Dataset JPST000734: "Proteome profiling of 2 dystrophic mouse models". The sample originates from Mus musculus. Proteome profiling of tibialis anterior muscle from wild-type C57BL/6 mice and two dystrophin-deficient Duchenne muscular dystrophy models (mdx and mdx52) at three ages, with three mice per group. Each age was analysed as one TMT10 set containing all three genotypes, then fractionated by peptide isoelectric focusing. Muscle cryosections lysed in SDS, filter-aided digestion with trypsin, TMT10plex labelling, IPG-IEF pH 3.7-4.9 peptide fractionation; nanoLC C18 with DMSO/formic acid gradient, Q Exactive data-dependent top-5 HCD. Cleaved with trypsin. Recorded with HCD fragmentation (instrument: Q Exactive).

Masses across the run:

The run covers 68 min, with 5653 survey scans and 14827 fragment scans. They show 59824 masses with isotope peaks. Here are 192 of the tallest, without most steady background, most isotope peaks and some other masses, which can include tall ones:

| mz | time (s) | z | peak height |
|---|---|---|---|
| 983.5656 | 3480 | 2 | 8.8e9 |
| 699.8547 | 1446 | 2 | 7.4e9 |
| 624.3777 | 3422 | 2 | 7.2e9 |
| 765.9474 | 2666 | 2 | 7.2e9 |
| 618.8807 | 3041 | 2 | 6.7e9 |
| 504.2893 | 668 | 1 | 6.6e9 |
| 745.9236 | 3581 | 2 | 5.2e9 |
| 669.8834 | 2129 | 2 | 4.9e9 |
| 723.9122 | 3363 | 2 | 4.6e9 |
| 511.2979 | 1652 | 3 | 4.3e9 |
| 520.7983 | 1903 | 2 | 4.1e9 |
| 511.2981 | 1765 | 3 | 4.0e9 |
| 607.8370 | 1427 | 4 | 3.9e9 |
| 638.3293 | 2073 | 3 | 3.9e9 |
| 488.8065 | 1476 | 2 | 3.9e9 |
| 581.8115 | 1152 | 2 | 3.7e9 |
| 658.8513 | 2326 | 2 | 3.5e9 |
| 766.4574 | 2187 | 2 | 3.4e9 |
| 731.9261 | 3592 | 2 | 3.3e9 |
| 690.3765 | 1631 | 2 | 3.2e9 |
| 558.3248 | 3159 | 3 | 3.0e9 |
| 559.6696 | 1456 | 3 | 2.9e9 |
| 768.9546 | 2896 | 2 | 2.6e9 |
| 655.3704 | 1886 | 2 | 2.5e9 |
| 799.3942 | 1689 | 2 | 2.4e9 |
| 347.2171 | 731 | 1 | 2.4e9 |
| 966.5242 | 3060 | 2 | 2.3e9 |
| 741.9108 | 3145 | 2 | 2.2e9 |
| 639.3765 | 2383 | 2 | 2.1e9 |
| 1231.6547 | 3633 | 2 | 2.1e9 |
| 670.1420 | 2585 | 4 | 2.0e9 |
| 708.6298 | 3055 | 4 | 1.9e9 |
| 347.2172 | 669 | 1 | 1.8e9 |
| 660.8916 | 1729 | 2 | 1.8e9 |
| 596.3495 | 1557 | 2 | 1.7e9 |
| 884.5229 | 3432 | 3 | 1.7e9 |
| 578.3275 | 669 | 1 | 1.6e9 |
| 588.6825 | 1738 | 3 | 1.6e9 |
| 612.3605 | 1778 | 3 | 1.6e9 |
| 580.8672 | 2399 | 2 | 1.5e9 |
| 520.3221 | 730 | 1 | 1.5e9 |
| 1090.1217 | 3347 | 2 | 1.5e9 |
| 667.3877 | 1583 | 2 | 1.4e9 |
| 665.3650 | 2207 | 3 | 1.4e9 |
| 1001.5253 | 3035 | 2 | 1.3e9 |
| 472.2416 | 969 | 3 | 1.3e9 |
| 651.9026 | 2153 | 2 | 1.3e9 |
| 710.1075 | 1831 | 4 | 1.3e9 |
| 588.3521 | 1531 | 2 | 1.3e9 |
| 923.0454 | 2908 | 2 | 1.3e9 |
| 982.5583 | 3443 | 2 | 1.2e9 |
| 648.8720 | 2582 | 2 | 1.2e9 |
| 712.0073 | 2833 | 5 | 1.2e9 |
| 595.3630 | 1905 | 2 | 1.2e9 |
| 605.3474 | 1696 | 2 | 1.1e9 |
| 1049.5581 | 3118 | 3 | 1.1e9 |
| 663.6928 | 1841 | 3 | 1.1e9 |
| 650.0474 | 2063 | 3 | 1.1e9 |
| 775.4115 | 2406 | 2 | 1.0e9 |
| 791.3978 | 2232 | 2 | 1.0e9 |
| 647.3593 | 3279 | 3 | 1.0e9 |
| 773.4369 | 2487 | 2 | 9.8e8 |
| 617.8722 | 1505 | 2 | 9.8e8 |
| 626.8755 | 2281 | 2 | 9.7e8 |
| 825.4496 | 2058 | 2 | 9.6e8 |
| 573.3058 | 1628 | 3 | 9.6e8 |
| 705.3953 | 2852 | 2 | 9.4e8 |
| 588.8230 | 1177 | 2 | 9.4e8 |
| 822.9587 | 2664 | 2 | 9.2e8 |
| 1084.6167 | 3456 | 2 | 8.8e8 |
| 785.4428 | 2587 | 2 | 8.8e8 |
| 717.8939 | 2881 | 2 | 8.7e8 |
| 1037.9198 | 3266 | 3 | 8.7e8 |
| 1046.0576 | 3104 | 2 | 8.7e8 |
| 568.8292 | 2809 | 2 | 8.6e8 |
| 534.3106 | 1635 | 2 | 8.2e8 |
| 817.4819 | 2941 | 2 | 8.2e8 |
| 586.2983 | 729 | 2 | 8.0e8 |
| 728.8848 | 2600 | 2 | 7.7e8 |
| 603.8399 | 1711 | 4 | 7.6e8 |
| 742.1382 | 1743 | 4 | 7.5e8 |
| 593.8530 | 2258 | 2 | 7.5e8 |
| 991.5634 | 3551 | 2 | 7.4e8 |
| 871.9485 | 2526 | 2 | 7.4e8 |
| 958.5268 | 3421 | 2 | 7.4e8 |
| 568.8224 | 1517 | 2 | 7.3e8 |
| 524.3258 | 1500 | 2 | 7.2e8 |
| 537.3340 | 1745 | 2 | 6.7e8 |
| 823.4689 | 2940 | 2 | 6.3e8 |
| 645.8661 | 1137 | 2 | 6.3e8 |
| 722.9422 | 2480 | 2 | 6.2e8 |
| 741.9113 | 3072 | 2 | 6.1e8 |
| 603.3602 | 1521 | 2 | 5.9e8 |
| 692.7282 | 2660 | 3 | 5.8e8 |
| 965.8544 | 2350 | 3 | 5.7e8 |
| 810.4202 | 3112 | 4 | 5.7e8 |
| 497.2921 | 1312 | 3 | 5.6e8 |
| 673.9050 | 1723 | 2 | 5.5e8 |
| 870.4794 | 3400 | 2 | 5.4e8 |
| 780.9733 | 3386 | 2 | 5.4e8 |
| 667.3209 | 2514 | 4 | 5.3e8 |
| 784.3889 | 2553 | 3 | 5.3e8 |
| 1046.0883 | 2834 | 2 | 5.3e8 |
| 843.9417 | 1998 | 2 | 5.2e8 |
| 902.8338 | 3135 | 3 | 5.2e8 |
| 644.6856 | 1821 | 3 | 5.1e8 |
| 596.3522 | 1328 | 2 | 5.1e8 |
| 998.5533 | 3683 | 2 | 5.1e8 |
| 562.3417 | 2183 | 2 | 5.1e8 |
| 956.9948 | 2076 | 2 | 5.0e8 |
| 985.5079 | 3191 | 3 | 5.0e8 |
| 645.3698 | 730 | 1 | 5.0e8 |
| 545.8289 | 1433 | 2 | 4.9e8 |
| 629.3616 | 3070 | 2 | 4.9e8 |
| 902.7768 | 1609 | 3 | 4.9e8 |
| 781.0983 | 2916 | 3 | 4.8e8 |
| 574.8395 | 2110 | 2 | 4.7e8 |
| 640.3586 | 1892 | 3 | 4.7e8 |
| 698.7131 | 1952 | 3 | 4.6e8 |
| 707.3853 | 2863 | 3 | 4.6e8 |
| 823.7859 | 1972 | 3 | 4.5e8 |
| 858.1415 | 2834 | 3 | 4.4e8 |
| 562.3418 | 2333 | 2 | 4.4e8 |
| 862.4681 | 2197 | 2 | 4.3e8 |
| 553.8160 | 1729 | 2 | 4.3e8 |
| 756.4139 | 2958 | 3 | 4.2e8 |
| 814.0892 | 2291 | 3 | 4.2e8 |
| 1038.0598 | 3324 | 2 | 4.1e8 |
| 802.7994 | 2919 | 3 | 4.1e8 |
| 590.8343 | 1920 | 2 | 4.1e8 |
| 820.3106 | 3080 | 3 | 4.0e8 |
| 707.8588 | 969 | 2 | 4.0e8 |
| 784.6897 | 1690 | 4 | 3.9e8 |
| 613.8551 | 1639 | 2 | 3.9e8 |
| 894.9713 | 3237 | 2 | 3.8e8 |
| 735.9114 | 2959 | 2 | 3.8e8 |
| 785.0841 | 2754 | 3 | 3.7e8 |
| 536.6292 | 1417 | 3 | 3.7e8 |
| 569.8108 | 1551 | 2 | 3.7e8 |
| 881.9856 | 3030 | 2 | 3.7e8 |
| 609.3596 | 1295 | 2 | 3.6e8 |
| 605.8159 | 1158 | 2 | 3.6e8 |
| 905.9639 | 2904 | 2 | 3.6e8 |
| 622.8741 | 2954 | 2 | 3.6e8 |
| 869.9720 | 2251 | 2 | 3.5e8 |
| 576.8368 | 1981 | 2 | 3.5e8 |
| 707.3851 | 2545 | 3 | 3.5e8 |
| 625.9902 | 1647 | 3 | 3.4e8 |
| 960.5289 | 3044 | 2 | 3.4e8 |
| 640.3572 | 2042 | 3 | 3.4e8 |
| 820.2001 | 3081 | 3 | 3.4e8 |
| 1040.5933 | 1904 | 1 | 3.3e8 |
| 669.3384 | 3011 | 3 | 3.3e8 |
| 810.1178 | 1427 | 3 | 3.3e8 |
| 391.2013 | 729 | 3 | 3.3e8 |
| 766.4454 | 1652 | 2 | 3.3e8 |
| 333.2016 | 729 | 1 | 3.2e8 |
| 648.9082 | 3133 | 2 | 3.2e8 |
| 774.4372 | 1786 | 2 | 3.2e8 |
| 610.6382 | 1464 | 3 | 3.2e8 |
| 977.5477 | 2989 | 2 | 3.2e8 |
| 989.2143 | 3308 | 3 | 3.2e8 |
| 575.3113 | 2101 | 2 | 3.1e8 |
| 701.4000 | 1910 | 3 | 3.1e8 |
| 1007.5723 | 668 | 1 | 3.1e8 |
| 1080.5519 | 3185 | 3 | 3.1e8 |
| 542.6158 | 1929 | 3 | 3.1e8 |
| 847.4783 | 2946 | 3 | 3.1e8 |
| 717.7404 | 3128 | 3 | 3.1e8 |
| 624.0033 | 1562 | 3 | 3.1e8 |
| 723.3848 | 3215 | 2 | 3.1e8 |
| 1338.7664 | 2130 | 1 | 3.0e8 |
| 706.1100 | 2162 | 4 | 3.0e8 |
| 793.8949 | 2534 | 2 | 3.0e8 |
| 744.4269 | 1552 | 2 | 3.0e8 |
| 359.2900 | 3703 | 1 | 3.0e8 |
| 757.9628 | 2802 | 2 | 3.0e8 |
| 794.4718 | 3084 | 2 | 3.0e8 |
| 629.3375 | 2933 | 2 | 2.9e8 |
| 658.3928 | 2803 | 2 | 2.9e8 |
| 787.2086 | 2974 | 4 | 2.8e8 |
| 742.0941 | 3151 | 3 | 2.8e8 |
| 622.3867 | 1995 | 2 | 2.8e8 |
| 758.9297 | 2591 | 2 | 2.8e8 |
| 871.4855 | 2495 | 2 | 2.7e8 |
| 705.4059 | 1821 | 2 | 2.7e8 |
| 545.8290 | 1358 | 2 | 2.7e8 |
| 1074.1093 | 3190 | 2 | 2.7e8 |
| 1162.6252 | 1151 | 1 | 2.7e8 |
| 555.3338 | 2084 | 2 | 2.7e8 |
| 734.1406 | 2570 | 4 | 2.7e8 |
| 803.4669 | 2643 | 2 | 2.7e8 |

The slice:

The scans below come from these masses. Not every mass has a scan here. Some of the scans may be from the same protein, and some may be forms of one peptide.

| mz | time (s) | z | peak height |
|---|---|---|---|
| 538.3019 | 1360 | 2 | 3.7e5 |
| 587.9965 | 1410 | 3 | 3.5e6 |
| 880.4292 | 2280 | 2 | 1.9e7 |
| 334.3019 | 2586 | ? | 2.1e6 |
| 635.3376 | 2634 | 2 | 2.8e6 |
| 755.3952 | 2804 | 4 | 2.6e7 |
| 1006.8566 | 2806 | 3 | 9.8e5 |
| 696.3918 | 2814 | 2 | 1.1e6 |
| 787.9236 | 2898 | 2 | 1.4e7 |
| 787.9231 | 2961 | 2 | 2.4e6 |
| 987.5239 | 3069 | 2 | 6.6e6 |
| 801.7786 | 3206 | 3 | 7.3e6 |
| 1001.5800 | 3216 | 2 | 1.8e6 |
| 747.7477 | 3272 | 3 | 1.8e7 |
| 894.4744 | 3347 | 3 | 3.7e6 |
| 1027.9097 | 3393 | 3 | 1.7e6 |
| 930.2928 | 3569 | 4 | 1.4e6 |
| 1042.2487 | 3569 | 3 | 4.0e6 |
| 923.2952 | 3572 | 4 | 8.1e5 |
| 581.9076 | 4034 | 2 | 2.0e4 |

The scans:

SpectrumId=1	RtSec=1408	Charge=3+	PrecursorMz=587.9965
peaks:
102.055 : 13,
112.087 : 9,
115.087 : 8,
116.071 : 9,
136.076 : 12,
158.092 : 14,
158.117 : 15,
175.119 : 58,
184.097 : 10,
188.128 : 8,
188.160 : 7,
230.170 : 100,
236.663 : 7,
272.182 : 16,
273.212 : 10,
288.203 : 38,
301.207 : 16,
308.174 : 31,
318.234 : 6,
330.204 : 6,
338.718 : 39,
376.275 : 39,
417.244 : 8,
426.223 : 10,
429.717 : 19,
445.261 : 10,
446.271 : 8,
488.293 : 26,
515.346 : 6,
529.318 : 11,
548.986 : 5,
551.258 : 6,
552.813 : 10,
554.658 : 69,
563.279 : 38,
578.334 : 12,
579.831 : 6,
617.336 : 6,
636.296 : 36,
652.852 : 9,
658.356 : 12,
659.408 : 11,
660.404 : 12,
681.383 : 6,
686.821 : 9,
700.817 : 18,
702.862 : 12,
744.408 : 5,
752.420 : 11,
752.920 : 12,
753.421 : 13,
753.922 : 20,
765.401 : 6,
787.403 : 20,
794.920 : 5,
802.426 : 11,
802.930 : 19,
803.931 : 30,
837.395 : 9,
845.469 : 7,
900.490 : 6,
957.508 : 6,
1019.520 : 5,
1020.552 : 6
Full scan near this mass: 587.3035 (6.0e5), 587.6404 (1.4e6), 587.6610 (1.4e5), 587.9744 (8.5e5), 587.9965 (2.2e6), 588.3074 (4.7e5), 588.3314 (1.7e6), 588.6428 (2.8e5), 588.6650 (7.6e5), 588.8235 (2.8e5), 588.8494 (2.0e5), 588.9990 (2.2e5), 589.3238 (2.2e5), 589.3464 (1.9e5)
Best hit: (tmt)-AK(succ)EELGEGSRK(tmt) (confidence 90%)
Labelled peaks: y1 376.275, y4^2 338.718, y7^2 488.293, y8^2 552.813, y9^2 617.336, b1 301.207, b2 529.318, b3 658.356, b4 787.403, b5 900.490, b6 957.508, y2-NH3 515.346, y4-NH3 659.408, y4-NH3^2 330.204, y6-NH3 845.469, b8-H2O^2 563.279, a1 273.212, immonium E 102.055, immonium R-NH3 112.087, cleaved tag 230.170

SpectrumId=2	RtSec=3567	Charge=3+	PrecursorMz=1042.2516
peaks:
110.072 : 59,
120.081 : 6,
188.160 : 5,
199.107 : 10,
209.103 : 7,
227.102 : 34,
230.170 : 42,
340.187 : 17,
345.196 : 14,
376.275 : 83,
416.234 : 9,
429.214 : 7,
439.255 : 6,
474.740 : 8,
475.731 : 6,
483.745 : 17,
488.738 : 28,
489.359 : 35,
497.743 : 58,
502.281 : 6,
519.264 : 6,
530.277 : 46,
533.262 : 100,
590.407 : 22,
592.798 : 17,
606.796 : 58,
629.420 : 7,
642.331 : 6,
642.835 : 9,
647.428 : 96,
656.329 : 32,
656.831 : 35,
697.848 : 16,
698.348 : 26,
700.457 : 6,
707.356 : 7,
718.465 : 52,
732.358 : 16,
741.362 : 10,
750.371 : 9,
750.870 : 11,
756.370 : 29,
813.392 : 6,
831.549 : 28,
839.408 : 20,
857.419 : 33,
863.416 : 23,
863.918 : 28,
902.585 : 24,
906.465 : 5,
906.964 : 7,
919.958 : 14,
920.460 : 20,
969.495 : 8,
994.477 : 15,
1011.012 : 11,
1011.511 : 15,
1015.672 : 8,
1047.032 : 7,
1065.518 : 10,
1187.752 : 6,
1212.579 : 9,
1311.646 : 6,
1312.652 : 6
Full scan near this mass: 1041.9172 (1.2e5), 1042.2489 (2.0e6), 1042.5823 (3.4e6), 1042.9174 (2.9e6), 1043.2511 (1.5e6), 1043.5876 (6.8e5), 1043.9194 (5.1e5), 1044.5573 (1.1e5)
Best hit: (tmt)-DANPETHAFVTSPEIVTALAIAGTLK(tmt) (confidence 99%)
Labelled peaks: y1 376.275, y2 489.359, y3 590.407, y4 647.428, y5 718.465, y6 831.549, y7 902.585, y8 1015.672, y10 1187.752, y12^2 700.457, b1 345.196, b2 416.234, b3 530.277, b5 756.370, b6 857.419, b7 994.477, b7^2 497.743, b8 1065.518, b8^2 533.262, b9 1212.579, b9^2 606.796, b10 1311.646, b10^2 656.329, b12^2 750.371, b14^2 863.416, b15^2 919.958, b16^2 969.495, y4-H2O 629.420, b6-H2O 839.408, b7-H2O^2 488.738, b11-H2O^2 697.848, b12-H2O^2 741.362, b17-H2O^2 1011.012, b17-NH3^2 1011.511, b18-NH3^2 1047.032, a3 502.281, int(PE-CO) 199.107, int(HA) 209.103, int(PE) 227.102, int(PEI) 340.187, int(PEIV) 439.255, immonium H 110.072, immonium F 120.081, cleaved tag 230.170, b10^2 isotope 656.831, b11-H2O^2 isotope 698.348, b12^2 isotope 750.870, b14^2 isotope 863.918, b15^2 isotope 920.460, b10 isotope 1312.652

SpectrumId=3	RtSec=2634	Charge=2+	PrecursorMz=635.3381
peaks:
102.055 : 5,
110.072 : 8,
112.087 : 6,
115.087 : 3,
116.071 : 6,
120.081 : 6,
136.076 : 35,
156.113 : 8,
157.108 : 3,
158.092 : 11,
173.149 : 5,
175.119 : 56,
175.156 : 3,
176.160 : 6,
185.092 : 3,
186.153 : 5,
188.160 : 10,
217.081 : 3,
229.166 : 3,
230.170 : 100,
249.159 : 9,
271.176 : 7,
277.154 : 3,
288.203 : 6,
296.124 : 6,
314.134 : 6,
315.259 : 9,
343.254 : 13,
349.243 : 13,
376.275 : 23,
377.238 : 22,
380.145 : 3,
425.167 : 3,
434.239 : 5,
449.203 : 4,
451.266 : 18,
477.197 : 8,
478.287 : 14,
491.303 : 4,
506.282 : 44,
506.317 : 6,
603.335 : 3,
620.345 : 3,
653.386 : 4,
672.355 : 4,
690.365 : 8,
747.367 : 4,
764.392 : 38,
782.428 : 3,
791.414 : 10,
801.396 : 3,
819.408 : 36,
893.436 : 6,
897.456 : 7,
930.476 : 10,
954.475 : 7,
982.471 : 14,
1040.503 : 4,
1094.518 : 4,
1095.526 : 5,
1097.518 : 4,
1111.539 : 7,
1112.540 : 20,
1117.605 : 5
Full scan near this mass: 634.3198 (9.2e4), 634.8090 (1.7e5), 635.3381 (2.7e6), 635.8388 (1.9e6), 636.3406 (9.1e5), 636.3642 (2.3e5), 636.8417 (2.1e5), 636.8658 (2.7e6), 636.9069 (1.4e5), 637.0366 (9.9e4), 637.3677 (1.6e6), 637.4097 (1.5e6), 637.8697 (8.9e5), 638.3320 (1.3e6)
Best hit: (tmt)-FEPSEYIR (confidence 99%)
Labelled peaks: y1 175.119, y2 288.203, y3 451.266, y6 764.392, y7 893.436, b1 377.238, b2 506.282, b3 603.335, b4 690.365, b5 819.408, b6 982.471, y1-H2O 157.108, y1-NH3 158.092, y2-NH3 271.176, y3-NH3 434.239, y6-NH3 747.367, b4-H2O 672.355, b5-H2O 801.396, a1 349.243, a2 478.287, a5 791.414, a6 954.475, int(PS) 185.092, int(SE) 217.081, int(YI-CO) 249.159, int(YI) 277.154, int(EPS-H2O) 296.124, int(EPS) 314.134, int(SEY) 380.145, int(PSEY) 477.197, immonium E 102.055, immonium R-NH3 112.087, immonium F 120.081, immonium Y 136.076, cleaved tag 230.170

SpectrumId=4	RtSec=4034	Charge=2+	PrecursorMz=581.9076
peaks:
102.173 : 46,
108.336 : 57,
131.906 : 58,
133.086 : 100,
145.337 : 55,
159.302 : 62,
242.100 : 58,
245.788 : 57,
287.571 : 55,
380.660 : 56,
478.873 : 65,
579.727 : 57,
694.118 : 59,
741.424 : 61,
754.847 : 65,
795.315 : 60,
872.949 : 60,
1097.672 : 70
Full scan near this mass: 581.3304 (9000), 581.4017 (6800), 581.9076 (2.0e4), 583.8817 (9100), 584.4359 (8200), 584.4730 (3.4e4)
Best hit: unknown

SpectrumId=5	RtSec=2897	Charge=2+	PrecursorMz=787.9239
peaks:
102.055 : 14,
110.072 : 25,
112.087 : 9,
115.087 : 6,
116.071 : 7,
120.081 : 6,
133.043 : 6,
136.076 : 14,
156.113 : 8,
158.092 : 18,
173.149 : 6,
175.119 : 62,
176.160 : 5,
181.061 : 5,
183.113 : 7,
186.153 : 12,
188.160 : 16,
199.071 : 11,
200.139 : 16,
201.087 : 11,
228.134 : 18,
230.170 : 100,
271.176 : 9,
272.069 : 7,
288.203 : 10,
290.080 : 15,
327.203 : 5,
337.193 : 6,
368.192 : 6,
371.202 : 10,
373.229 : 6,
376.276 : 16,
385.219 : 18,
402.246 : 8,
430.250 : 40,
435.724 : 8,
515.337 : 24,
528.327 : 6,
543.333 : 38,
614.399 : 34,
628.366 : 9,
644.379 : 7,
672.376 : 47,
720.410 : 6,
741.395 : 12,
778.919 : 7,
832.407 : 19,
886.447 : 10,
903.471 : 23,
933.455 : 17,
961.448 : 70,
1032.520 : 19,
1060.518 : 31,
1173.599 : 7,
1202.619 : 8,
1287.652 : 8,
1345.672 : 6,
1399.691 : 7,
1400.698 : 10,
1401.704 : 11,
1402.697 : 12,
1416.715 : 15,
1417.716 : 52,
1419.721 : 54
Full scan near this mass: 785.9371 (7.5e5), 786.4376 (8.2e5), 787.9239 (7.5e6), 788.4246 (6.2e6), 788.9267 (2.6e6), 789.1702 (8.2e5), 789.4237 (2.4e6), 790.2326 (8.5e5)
Best hit: (tmt)-E(me)GIEC(cam)EVINLR (confidence 90%)
Labelled peaks: y1 175.119, y2 288.203, y3 402.246, y5 614.399, y7 903.471, y8 1032.520, y10 1202.619, b1 373.229, b2 430.250, b3 543.333, b4 672.376, b5 832.407, b6 961.448, b7 1060.518, b8 1173.599, b9 1287.652, y1-NH3 158.092, y2-NH3 271.176, y3-NH3 385.219, y7-NH3 886.447, a4 644.379, a6 933.455, parent-H2O^2 778.919, int(IN-CO) 200.139, int(IN) 228.134, int(EC(cam)-H2O) 272.069, int(EC(cam)) 290.080, int(VIN) 327.203, immonium E 102.055, immonium R-NH3 112.087, immonium C(cam) 133.043, cleaved tag 230.170

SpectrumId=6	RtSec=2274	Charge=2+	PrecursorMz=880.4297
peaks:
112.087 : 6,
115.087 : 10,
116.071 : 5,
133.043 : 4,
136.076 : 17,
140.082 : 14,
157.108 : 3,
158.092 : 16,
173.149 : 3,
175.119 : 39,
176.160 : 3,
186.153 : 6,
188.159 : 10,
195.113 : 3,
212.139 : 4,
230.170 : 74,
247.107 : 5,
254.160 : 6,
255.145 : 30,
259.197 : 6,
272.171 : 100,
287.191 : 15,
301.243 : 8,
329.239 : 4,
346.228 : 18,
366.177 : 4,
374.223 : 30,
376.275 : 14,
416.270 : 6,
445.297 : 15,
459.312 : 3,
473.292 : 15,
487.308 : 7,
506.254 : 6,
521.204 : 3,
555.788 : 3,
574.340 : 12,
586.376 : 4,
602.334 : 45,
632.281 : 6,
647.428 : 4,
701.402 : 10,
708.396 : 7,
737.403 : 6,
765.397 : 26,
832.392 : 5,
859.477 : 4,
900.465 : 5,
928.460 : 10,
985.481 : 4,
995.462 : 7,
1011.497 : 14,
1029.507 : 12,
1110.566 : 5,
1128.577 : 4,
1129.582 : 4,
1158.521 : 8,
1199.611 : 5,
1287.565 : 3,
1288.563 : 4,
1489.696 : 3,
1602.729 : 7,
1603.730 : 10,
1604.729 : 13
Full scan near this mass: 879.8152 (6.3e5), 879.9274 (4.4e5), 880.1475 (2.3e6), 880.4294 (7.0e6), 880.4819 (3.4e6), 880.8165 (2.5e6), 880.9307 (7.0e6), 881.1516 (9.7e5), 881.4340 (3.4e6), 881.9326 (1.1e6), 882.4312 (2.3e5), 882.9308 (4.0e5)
Best hit: (tmt)-GSVEYYTVAC(cam)EPR (confidence 99%)
Labelled peaks: y1 175.119, y2 272.171, y5 632.281, y6^2 366.177, y7 832.392, y8 995.462, y9 1158.521, y10 1287.565, b1 287.191, b2 374.223, b3 473.292, b4 602.334, b5 765.397, b6 928.460, b7 1029.507, b8 1128.577, b9 1199.611, y1-H2O 157.108, y1-NH3 158.092, y2-H2O 254.160, y2-NH3 255.145, b7-H2O 1011.497, b8-H2O 1110.566, a1 259.197, a2 346.228, a3 445.297, a4 574.340, a5 737.403, a6 900.465, immonium R-NH3 112.087, immonium C(cam) 133.043, immonium Y 136.076, cleaved tag 230.170, b8 isotope 1129.582, y10 isotope 1288.563

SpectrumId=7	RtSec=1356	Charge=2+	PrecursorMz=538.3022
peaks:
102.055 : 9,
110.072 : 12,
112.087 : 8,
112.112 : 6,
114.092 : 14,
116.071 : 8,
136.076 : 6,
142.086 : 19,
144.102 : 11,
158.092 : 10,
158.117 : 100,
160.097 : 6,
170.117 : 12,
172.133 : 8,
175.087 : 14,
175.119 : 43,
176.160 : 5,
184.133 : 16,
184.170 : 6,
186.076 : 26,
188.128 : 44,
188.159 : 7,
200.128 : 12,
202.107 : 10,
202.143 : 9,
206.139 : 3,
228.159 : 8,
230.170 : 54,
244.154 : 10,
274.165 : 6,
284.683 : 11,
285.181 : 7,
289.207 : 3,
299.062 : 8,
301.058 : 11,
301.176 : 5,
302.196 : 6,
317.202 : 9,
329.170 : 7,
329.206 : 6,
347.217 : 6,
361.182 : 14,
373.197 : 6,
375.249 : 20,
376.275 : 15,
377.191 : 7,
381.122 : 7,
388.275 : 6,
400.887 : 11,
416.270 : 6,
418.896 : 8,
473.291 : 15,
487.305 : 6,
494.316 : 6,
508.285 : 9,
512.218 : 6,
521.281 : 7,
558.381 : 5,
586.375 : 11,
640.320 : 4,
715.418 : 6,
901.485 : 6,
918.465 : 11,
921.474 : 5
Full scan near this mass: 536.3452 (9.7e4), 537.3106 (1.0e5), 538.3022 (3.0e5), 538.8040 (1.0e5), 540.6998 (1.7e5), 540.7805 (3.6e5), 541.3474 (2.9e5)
Best hit: (tmt)-SVGIEGER (confidence 98%)
Labelled peaks: y1 175.119, y3 361.182, b1 317.202, b2 416.270, b3 473.291, b4 586.375, b5 715.418, b7 901.485, y1-NH3 158.092, a1 289.207, a2 388.275, a4 558.381, immonium E 102.055, immonium R-NH3 112.087, cleaved tag 230.170

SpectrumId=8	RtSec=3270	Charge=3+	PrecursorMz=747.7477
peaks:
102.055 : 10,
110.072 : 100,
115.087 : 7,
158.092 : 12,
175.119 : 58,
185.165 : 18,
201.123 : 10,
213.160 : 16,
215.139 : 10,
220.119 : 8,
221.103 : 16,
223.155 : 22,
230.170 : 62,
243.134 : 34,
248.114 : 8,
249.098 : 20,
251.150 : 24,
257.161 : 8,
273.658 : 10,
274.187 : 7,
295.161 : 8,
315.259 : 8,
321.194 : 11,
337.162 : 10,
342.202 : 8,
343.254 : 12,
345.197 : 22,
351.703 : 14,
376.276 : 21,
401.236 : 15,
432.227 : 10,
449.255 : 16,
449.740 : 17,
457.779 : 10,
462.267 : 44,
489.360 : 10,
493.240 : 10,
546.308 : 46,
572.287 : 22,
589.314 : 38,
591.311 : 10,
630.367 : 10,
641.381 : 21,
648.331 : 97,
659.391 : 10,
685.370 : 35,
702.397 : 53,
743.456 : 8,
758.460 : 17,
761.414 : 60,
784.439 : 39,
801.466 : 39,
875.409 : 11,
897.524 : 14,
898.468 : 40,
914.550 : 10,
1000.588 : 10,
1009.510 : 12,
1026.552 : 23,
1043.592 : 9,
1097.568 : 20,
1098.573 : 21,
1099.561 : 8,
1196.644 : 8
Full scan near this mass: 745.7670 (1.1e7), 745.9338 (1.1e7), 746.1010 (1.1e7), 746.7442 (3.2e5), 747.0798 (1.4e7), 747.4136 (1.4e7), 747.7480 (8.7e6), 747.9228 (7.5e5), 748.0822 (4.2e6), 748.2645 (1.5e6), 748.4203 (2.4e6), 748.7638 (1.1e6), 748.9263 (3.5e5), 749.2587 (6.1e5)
Best hit: (tmt)-DSRLVLEVAQHLGESTVR picked at isotope +3 (confidence 85%)
Labelled peaks: y1 175.119, y2 274.187, y4 462.267, y5 591.311, y6 648.331, y7 761.414, y8 898.468, y8^2 449.740, y10 1097.568, y11 1196.644, b1 345.197, b2 432.227, y1-NH3 158.092, y2-NH3 257.161, y9-NH3 1009.510, b4-H2O^2 342.202, int(AQH) 337.162, immonium E 102.055, immonium H 110.072, cleaved tag 230.170, y10 isotope 1098.573

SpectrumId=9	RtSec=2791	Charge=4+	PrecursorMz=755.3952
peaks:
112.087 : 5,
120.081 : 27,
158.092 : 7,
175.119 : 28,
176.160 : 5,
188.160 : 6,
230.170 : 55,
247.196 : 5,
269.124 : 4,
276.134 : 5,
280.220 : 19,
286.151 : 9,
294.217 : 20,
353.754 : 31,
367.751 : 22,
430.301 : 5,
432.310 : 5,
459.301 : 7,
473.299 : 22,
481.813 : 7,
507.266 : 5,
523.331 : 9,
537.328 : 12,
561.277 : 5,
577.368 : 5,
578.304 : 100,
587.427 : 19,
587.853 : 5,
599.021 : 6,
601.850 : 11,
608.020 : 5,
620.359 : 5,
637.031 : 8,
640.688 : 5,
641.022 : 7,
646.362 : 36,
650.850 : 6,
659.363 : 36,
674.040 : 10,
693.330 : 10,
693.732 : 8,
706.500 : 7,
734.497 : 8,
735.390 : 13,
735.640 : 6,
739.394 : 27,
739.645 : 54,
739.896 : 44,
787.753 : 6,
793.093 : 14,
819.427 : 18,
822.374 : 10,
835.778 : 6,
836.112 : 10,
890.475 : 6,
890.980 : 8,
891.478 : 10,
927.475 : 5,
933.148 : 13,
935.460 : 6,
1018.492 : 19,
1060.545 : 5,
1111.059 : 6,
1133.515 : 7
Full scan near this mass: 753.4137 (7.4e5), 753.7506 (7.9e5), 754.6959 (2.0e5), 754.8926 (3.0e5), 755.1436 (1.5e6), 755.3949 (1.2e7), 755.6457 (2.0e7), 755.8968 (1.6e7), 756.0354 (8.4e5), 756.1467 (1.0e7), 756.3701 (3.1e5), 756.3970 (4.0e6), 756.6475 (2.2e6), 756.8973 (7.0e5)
Best hit: (tmt)-K(tmt)FPNQEDFK(tmt)DM(ox)IEDAGFQR (confidence 99%)
Labelled peaks: y1 175.119, y4 507.266, y5 578.304, y6 693.330, y7 822.374, y8 935.460, b1 587.427, b1^2 294.217, b2 734.497, b2^2 367.751, b4^2 473.299, b5^2 537.328, b6^2 601.850, b7^2 659.363, b9^3 608.020, b10^3 646.362, y1-NH3 158.092, y2-NH3 286.151, y5-NH3 561.277, y9-CH4SO 1018.492, y10-CH4SO 1133.515, b7-NH3^2 650.850, a2 706.500, parent-CH4SO^4 739.394, int(FQ) 276.134, int(DFK(tmt)) 620.359, int(DFK(tmt)D) 735.390, immonium R-NH3 112.087, immonium F 120.081, cleaved tag 230.170, parent-CH4SO^4 isotope 739.645, parent-CH4SO^4 2nd isotope 739.896

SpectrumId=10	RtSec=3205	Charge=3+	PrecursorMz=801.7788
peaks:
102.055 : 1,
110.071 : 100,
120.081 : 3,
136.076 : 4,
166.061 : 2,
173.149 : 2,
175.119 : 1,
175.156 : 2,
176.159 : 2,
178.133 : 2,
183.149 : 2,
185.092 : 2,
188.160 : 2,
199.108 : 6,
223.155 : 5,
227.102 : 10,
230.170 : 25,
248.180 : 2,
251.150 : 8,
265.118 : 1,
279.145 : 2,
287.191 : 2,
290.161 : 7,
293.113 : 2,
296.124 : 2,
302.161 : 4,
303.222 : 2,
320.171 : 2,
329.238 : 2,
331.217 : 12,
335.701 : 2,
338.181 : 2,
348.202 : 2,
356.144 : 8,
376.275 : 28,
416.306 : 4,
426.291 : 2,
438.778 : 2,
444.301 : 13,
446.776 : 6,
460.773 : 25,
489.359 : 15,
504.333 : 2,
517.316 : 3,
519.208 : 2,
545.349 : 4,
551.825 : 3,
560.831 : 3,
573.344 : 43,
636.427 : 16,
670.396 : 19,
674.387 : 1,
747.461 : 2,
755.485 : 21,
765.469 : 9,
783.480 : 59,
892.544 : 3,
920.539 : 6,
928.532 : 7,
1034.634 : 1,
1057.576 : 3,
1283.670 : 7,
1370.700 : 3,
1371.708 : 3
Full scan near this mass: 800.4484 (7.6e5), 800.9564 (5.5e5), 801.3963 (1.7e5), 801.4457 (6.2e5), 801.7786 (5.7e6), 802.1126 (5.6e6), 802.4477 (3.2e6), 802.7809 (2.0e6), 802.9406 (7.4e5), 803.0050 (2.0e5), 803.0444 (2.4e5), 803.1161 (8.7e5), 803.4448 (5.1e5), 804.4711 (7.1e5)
Best hit: (tmt)-TIEPIHLSPEEYEFLK(tmt) (confidence 99%)
Labelled peaks: y1 376.275, y2 489.359, y3 636.427, y4 765.469, y5 928.532, y6 1057.576, y8 1283.670, y9 1370.700, b1 331.217, b2 444.301, b3 573.344, b4 670.396, b5 783.480, b6 920.539, b6^2 460.773, b7^2 517.316, b8^2 560.831, y4-H2O 747.461, b2-H2O 426.291, b8-H2O^2 551.825, a1 303.222, a2 416.306, a3 545.349, a5 755.485, a6 892.544, int(SP) 185.092, int(EP-CO) 199.108, int(IH-CO) 223.155, int(EP) 227.102, int(IH) 251.150, int(EY-CO) 265.118, int(EY) 293.113, int(HLS-H2O) 320.171, int(HLS) 338.181, int(PIH) 348.202, int(PEE) 356.144, int(PEEY) 519.208, immonium E 102.055, immonium H 110.071, immonium F 120.081, immonium Y 136.076, cleaved tag 230.170, y9 isotope 1371.708

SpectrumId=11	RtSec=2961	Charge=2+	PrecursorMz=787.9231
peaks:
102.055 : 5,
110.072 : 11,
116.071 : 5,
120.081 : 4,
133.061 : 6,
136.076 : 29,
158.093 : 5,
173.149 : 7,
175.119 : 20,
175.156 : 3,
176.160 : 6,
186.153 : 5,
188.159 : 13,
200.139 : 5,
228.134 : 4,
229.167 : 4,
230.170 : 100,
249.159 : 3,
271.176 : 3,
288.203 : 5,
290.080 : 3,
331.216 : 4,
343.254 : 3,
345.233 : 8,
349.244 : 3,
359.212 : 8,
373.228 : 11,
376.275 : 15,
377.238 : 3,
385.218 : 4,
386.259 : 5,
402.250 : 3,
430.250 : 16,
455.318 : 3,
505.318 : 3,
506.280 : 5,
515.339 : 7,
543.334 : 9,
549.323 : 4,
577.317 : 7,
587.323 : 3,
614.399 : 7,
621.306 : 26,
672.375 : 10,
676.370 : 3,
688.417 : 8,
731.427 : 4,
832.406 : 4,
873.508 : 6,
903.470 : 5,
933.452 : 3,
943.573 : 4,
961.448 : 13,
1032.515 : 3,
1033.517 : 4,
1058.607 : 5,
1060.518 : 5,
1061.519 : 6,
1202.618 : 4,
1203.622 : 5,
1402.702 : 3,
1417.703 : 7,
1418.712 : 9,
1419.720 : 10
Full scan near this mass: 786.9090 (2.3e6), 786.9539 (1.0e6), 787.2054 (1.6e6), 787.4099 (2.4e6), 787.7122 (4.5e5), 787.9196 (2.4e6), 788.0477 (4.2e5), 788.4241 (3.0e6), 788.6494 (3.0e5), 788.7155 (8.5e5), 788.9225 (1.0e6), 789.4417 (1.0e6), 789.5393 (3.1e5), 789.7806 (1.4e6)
Same precursor as scan 5. The peaks in common include scan 5's b7, y1, y2, y3, y5, y7, y8 and y10.
Best hit: (tmt)-E(me)GIEC(cam)EVINLR (confidence 90%)
Labelled peaks: y1 175.119, y2 288.203, y3 402.250, y5 614.399, y7 903.470, y8 1032.515, y10 1202.618, b1 373.228, b2 430.250, b3 543.334, b4 672.375, b5 832.406, b6 961.448, b7 1060.518, y1-NH3 158.093, y2-NH3 271.176, y3-NH3 385.218, a1 345.233, a6 933.452, immonium E 102.055, cleaved tag 230.170, b7 isotope 1061.519, y10 isotope 1203.622

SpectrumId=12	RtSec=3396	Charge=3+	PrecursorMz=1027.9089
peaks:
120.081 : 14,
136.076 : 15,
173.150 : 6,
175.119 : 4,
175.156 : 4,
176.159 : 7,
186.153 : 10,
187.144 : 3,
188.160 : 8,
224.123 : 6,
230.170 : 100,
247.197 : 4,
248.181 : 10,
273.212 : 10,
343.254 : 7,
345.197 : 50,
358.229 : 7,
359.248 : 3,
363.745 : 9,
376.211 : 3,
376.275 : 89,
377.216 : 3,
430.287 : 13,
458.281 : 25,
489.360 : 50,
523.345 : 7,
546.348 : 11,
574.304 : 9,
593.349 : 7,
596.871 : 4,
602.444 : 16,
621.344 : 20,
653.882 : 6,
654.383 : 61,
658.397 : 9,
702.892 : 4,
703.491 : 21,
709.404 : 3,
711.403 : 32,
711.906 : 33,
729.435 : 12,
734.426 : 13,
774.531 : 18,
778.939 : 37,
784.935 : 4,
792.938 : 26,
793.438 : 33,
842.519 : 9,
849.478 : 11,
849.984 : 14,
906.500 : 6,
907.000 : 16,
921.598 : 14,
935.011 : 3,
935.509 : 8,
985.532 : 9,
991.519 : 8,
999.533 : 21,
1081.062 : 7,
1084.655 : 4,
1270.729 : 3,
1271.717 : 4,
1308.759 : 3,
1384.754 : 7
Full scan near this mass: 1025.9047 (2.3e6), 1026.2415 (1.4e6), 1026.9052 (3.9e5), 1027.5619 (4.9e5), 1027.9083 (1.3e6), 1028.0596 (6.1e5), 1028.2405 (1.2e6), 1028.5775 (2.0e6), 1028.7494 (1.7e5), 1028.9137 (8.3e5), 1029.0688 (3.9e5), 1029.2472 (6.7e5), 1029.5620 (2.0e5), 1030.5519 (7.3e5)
Best hit: (tmt)-DLYLK(tmt)TDNYINGEYFATIIK(tmt) (confidence 99%)
Labelled peaks: y1 376.275, y2 489.360, y3 602.444, y4 703.491, y5 774.531, y6 921.598, y7 1084.655, y9 1270.729, b1 345.197, b2 458.281, b3 621.344, b4 734.426, b5^2 546.348, b6^2 596.871, b7^2 654.383, b8^2 711.403, b9^2 792.938, b10^2 849.478, b11^2 906.500, b12^2 935.011, b13^2 999.533, b14^2 1081.062, y1-NH3 359.248, b8-NH3^2 702.892, a2 430.287, a3 593.349, immonium F 120.081, immonium Y 136.076, cleaved tag 230.170, b8^2 isotope 711.906, b9^2 isotope 793.438, b10^2 isotope 849.984

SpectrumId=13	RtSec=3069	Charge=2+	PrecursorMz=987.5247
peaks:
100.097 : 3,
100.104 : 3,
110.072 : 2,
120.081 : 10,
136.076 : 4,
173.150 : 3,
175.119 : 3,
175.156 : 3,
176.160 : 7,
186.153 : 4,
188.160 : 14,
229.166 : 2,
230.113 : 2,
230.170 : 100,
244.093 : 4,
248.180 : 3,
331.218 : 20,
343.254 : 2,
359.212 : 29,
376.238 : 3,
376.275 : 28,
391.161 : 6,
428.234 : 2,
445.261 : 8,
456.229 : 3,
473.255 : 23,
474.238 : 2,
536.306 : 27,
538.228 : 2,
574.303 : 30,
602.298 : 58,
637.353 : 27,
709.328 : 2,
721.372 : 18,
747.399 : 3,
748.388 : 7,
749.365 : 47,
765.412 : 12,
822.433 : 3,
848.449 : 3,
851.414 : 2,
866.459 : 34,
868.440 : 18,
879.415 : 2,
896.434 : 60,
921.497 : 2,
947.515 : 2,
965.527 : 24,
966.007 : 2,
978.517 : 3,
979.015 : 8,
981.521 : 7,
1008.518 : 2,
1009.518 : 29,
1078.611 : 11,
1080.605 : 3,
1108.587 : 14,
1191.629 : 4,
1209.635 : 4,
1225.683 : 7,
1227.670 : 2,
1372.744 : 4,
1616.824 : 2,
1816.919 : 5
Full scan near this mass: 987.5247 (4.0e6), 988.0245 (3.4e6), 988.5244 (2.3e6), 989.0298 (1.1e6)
Best hit: (tmt)-ENEFFIVTQTC(cam)K(tmt) (confidence 99%)
Labelled peaks: y1 376.275, y2 536.306, y3 637.353, y4 765.412, y5 866.459, y6 965.527, y7 1078.611, y8 1225.683, y9 1372.744, b1 359.212, b2 473.255, b3 602.298, b4 749.365, b5 896.434, b6 1009.518, b7 1108.587, b8 1209.635, y4-H2O 747.399, y4-NH3 748.388, y5-H2O 848.449, y6-H2O 947.515, b2-NH3 456.229, b5-NH3 879.415, b8-H2O 1191.629, a1 331.218, a2 445.261, a3 574.303, a4 721.372, a5 868.440, a6 981.521, parent-H2O^2 978.517, parent-NH3^2 979.015, int(TQ) 230.113, int(NE) 244.093, int(NEF) 391.161, int(NEFF) 538.228, immonium F 120.081, cleaved tag 230.170

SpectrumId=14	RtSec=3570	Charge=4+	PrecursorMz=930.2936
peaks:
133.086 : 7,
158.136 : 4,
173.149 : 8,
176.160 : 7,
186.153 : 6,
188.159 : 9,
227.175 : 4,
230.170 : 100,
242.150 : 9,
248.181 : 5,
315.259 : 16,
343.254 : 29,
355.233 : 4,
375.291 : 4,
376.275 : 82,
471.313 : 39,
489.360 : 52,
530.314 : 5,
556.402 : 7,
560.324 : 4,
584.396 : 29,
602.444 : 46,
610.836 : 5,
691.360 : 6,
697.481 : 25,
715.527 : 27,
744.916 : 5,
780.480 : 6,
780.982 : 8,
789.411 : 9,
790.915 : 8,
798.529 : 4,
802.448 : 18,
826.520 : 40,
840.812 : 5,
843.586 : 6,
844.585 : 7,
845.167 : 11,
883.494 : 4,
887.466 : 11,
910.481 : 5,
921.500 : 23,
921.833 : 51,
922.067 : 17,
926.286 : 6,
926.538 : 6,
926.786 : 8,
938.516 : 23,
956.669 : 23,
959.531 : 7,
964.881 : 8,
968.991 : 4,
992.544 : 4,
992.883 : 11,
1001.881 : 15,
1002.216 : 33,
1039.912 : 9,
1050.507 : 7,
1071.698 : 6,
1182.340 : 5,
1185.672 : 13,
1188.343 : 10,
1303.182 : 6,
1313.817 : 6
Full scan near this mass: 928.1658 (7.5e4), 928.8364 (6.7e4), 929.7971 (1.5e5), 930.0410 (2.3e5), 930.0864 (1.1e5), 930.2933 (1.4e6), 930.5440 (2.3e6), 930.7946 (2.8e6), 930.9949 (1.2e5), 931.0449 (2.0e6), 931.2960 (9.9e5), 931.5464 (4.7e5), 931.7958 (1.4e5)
Best hit: (tmt)-LQLLEPFDK(tmt)W(diox)DGK(tmt)DLEDLQILIK(tmt) (confidence 85%)
Labelled peaks: y1 376.275, y2 489.360, y3 602.444, y4 715.527, y5 843.586, y6 956.669, y7 1071.698, y9 1313.817, y12^2 922.067, y15^3 845.167, y18^3 964.881, b1 343.254, b2 471.313, b3 584.396, b4 697.481, b5 826.520, b8 1185.672, b11^2 938.516, b14^3 802.448, b17^3 921.500, b19^3 1001.881, a1 315.259, a3 556.402, a5 798.529, int(LL) 227.175, int(QL) 242.150, int(QLL) 355.233, int(DGK(tmt)) 530.314, int(DK(tmt)W(diox)) 691.360, int(PFDK(tmt)W(diox)D) 1050.507, cleaved tag 230.170, b17^3 isotope 921.833, b19^3 isotope 1002.216

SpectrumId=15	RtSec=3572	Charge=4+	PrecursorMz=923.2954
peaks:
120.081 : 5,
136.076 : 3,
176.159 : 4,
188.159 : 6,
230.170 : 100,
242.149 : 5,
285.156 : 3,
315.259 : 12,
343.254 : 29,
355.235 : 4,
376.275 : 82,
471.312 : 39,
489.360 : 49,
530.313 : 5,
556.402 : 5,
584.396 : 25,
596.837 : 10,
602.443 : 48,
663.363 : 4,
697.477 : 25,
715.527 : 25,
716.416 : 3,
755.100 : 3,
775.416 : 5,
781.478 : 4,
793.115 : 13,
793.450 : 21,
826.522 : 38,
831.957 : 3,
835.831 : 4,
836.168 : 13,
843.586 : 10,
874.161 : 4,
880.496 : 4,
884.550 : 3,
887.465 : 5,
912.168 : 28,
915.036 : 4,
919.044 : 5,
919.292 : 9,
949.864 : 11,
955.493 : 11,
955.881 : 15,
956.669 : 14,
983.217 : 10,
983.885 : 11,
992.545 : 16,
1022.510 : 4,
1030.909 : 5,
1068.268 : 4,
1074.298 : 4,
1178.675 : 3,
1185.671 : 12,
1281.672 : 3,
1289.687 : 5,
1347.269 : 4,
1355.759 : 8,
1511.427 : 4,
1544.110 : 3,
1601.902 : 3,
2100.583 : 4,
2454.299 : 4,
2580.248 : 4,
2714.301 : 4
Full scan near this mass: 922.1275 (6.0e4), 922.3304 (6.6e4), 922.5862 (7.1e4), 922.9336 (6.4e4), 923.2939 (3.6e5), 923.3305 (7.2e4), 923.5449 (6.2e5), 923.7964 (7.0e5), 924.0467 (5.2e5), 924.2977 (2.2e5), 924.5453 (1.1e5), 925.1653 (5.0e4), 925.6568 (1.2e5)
Relative to scan 14, the neutral mass is about 27.99 Da lighter. Recurring here: scan 14's b5, b8, y1, y2, y3, y4, y5 and y6. Moved by the same mass, divided by the ion's charge: that scan's b14^3 to 793.115, b17^3 to 912.168, b19^3 to 992.545, y15^3 to 835.831.
Best hit: (tmt)-LQLLEPFDK(tmt)W(kyn)DGK(tmt)DLEDLQILIK(tmt) (confidence 80%)
Labelled peaks: y1 376.275, y2 489.360, y3 602.443, y4 715.527, y5 843.586, y6 956.669, y15^3 835.831, b1 343.254, b2 471.312, b3 584.396, b4 697.477, b5 826.522, b8 1185.671, b14^3 793.115, b17^3 912.168, b18^3 949.864, b19^3 992.545, y11-H2O^2 884.550, y21-NH3^2 1601.902, a1 315.259, a3 556.402, parent-NH3^4 919.044, int(QL) 242.149, int(QLL) 355.235, int(DGK(tmt)) 530.313, int(DK(tmt)W(kyn)) 663.363, int(PFDK(tmt)W(kyn)D) 1022.510, immonium F 120.081, cleaved tag 230.170, b14^3 isotope 793.450, parent-NH3^4 isotope 919.292

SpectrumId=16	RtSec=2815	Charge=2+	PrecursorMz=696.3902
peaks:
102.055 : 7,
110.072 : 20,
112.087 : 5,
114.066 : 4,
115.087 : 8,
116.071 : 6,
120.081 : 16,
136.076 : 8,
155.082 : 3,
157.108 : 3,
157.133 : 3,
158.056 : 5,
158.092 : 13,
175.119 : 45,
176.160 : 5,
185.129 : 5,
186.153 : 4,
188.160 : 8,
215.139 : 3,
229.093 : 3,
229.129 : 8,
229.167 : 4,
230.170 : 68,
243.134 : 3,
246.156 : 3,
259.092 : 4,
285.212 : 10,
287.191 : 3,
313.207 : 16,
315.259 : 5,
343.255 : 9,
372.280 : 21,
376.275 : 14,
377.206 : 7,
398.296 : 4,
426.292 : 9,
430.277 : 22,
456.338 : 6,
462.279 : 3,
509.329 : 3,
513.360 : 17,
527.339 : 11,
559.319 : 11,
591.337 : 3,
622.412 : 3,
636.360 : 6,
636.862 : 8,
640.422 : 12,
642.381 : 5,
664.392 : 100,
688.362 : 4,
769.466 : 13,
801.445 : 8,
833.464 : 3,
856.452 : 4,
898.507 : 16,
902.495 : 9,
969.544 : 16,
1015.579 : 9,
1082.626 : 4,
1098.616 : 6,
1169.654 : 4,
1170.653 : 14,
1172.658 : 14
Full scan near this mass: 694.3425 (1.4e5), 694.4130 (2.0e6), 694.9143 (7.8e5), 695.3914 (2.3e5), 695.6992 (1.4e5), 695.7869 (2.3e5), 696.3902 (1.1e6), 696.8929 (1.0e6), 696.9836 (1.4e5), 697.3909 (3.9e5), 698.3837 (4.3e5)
Best hit: (tmt)-M(ox)ITIEEALAR (confidence 99%)
Labelled peaks: y1 175.119, y2 246.156, y4 430.277, y5 559.319, y6 688.362, y7 801.445, y8 902.495, y9 1015.579, b1 377.206, b3 591.337, b5 833.464, y1-H2O 157.108, y1-NH3 158.092, y2-NH3 229.129, b2-CH4SO 426.292, b3-CH4SO 527.339, b4-CH4SO 640.422, b5-CH4SO 769.466, b6-CH4SO 898.507, b7-CH4SO 969.544, b8-CH4SO 1082.626, parent-CH4SO^2 664.392, immonium E 102.055, immonium R-NH3 112.087, cleaved tag 230.170

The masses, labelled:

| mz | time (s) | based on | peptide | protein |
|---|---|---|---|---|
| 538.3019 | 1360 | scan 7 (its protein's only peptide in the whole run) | (tmt)-SVGIEGER | Bltp1 (rests on one peptide) |
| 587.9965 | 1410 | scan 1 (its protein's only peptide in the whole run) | (tmt)-AK(succ)EELGEGSRK(tmt) | Tmem38a (rests on one peptide) |
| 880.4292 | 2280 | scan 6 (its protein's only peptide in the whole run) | (tmt)-GSVEYYTVAC(cam)EPR | Ear6 (rests on one peptide) |
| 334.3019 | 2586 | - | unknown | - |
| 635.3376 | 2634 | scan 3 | (tmt)-FEPSEYIR | Aco2 |
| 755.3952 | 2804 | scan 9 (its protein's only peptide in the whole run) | (tmt)-K(tmt)FPNQEDFK(tmt)DM(ox)IEDAGFQR | Coq5 (rests on one peptide) |
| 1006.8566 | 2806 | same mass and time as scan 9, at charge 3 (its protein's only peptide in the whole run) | (tmt)-K(tmt)FPNQEDFK(tmt)DM(ox)IEDAGFQR | Coq5 (rests on one peptide) |
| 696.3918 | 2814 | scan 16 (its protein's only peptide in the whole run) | (tmt)-M(ox)ITIEEALAR | Sash1 (rests on one peptide) |
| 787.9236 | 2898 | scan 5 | (tmt)-E(me)GIEC(cam)EVINLR | Pdhb |
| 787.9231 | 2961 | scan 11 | (tmt)-E(me)GIEC(cam)EVINLR | Pdhb |
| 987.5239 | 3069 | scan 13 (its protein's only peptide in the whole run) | (tmt)-ENEFFIVTQTC(cam)K(tmt) | Kng1 (rests on one peptide) |
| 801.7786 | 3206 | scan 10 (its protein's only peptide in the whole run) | (tmt)-TIEPIHLSPEEYEFLK(tmt) | Prorp (rests on one peptide) |
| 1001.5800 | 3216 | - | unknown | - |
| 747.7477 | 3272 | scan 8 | (tmt)-DSRLVLEVAQHLGESTVR picked at isotope +3 | Atp5f1b |
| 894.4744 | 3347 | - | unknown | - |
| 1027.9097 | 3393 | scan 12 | (tmt)-DLYLK(tmt)TDNYINGEYFATIIK(tmt) | Ampd1 |
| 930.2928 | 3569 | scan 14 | (tmt)-LQLLEPFDK(tmt)W(diox)DGK(tmt)DLEDLQILIK(tmt) | Aco2 |
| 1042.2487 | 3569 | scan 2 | (tmt)-DANPETHAFVTSPEIVTALAIAGTLK(tmt) | Aco2 |
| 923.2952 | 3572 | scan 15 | (tmt)-LQLLEPFDK(tmt)W(kyn)DGK(tmt)DLEDLQILIK(tmt) (uncertain) | Aco2, if the peptide is right |
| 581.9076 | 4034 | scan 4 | unknown | - |

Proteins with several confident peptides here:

- Scans 2, 3 and 14: 3 peptides of Aconitate hydratase, mitochondrial (Aco2, Q99KI0). These scans cover residues 37-44, 481-506 and 565-587 of its 780 residues. Scan 15 may belong here too.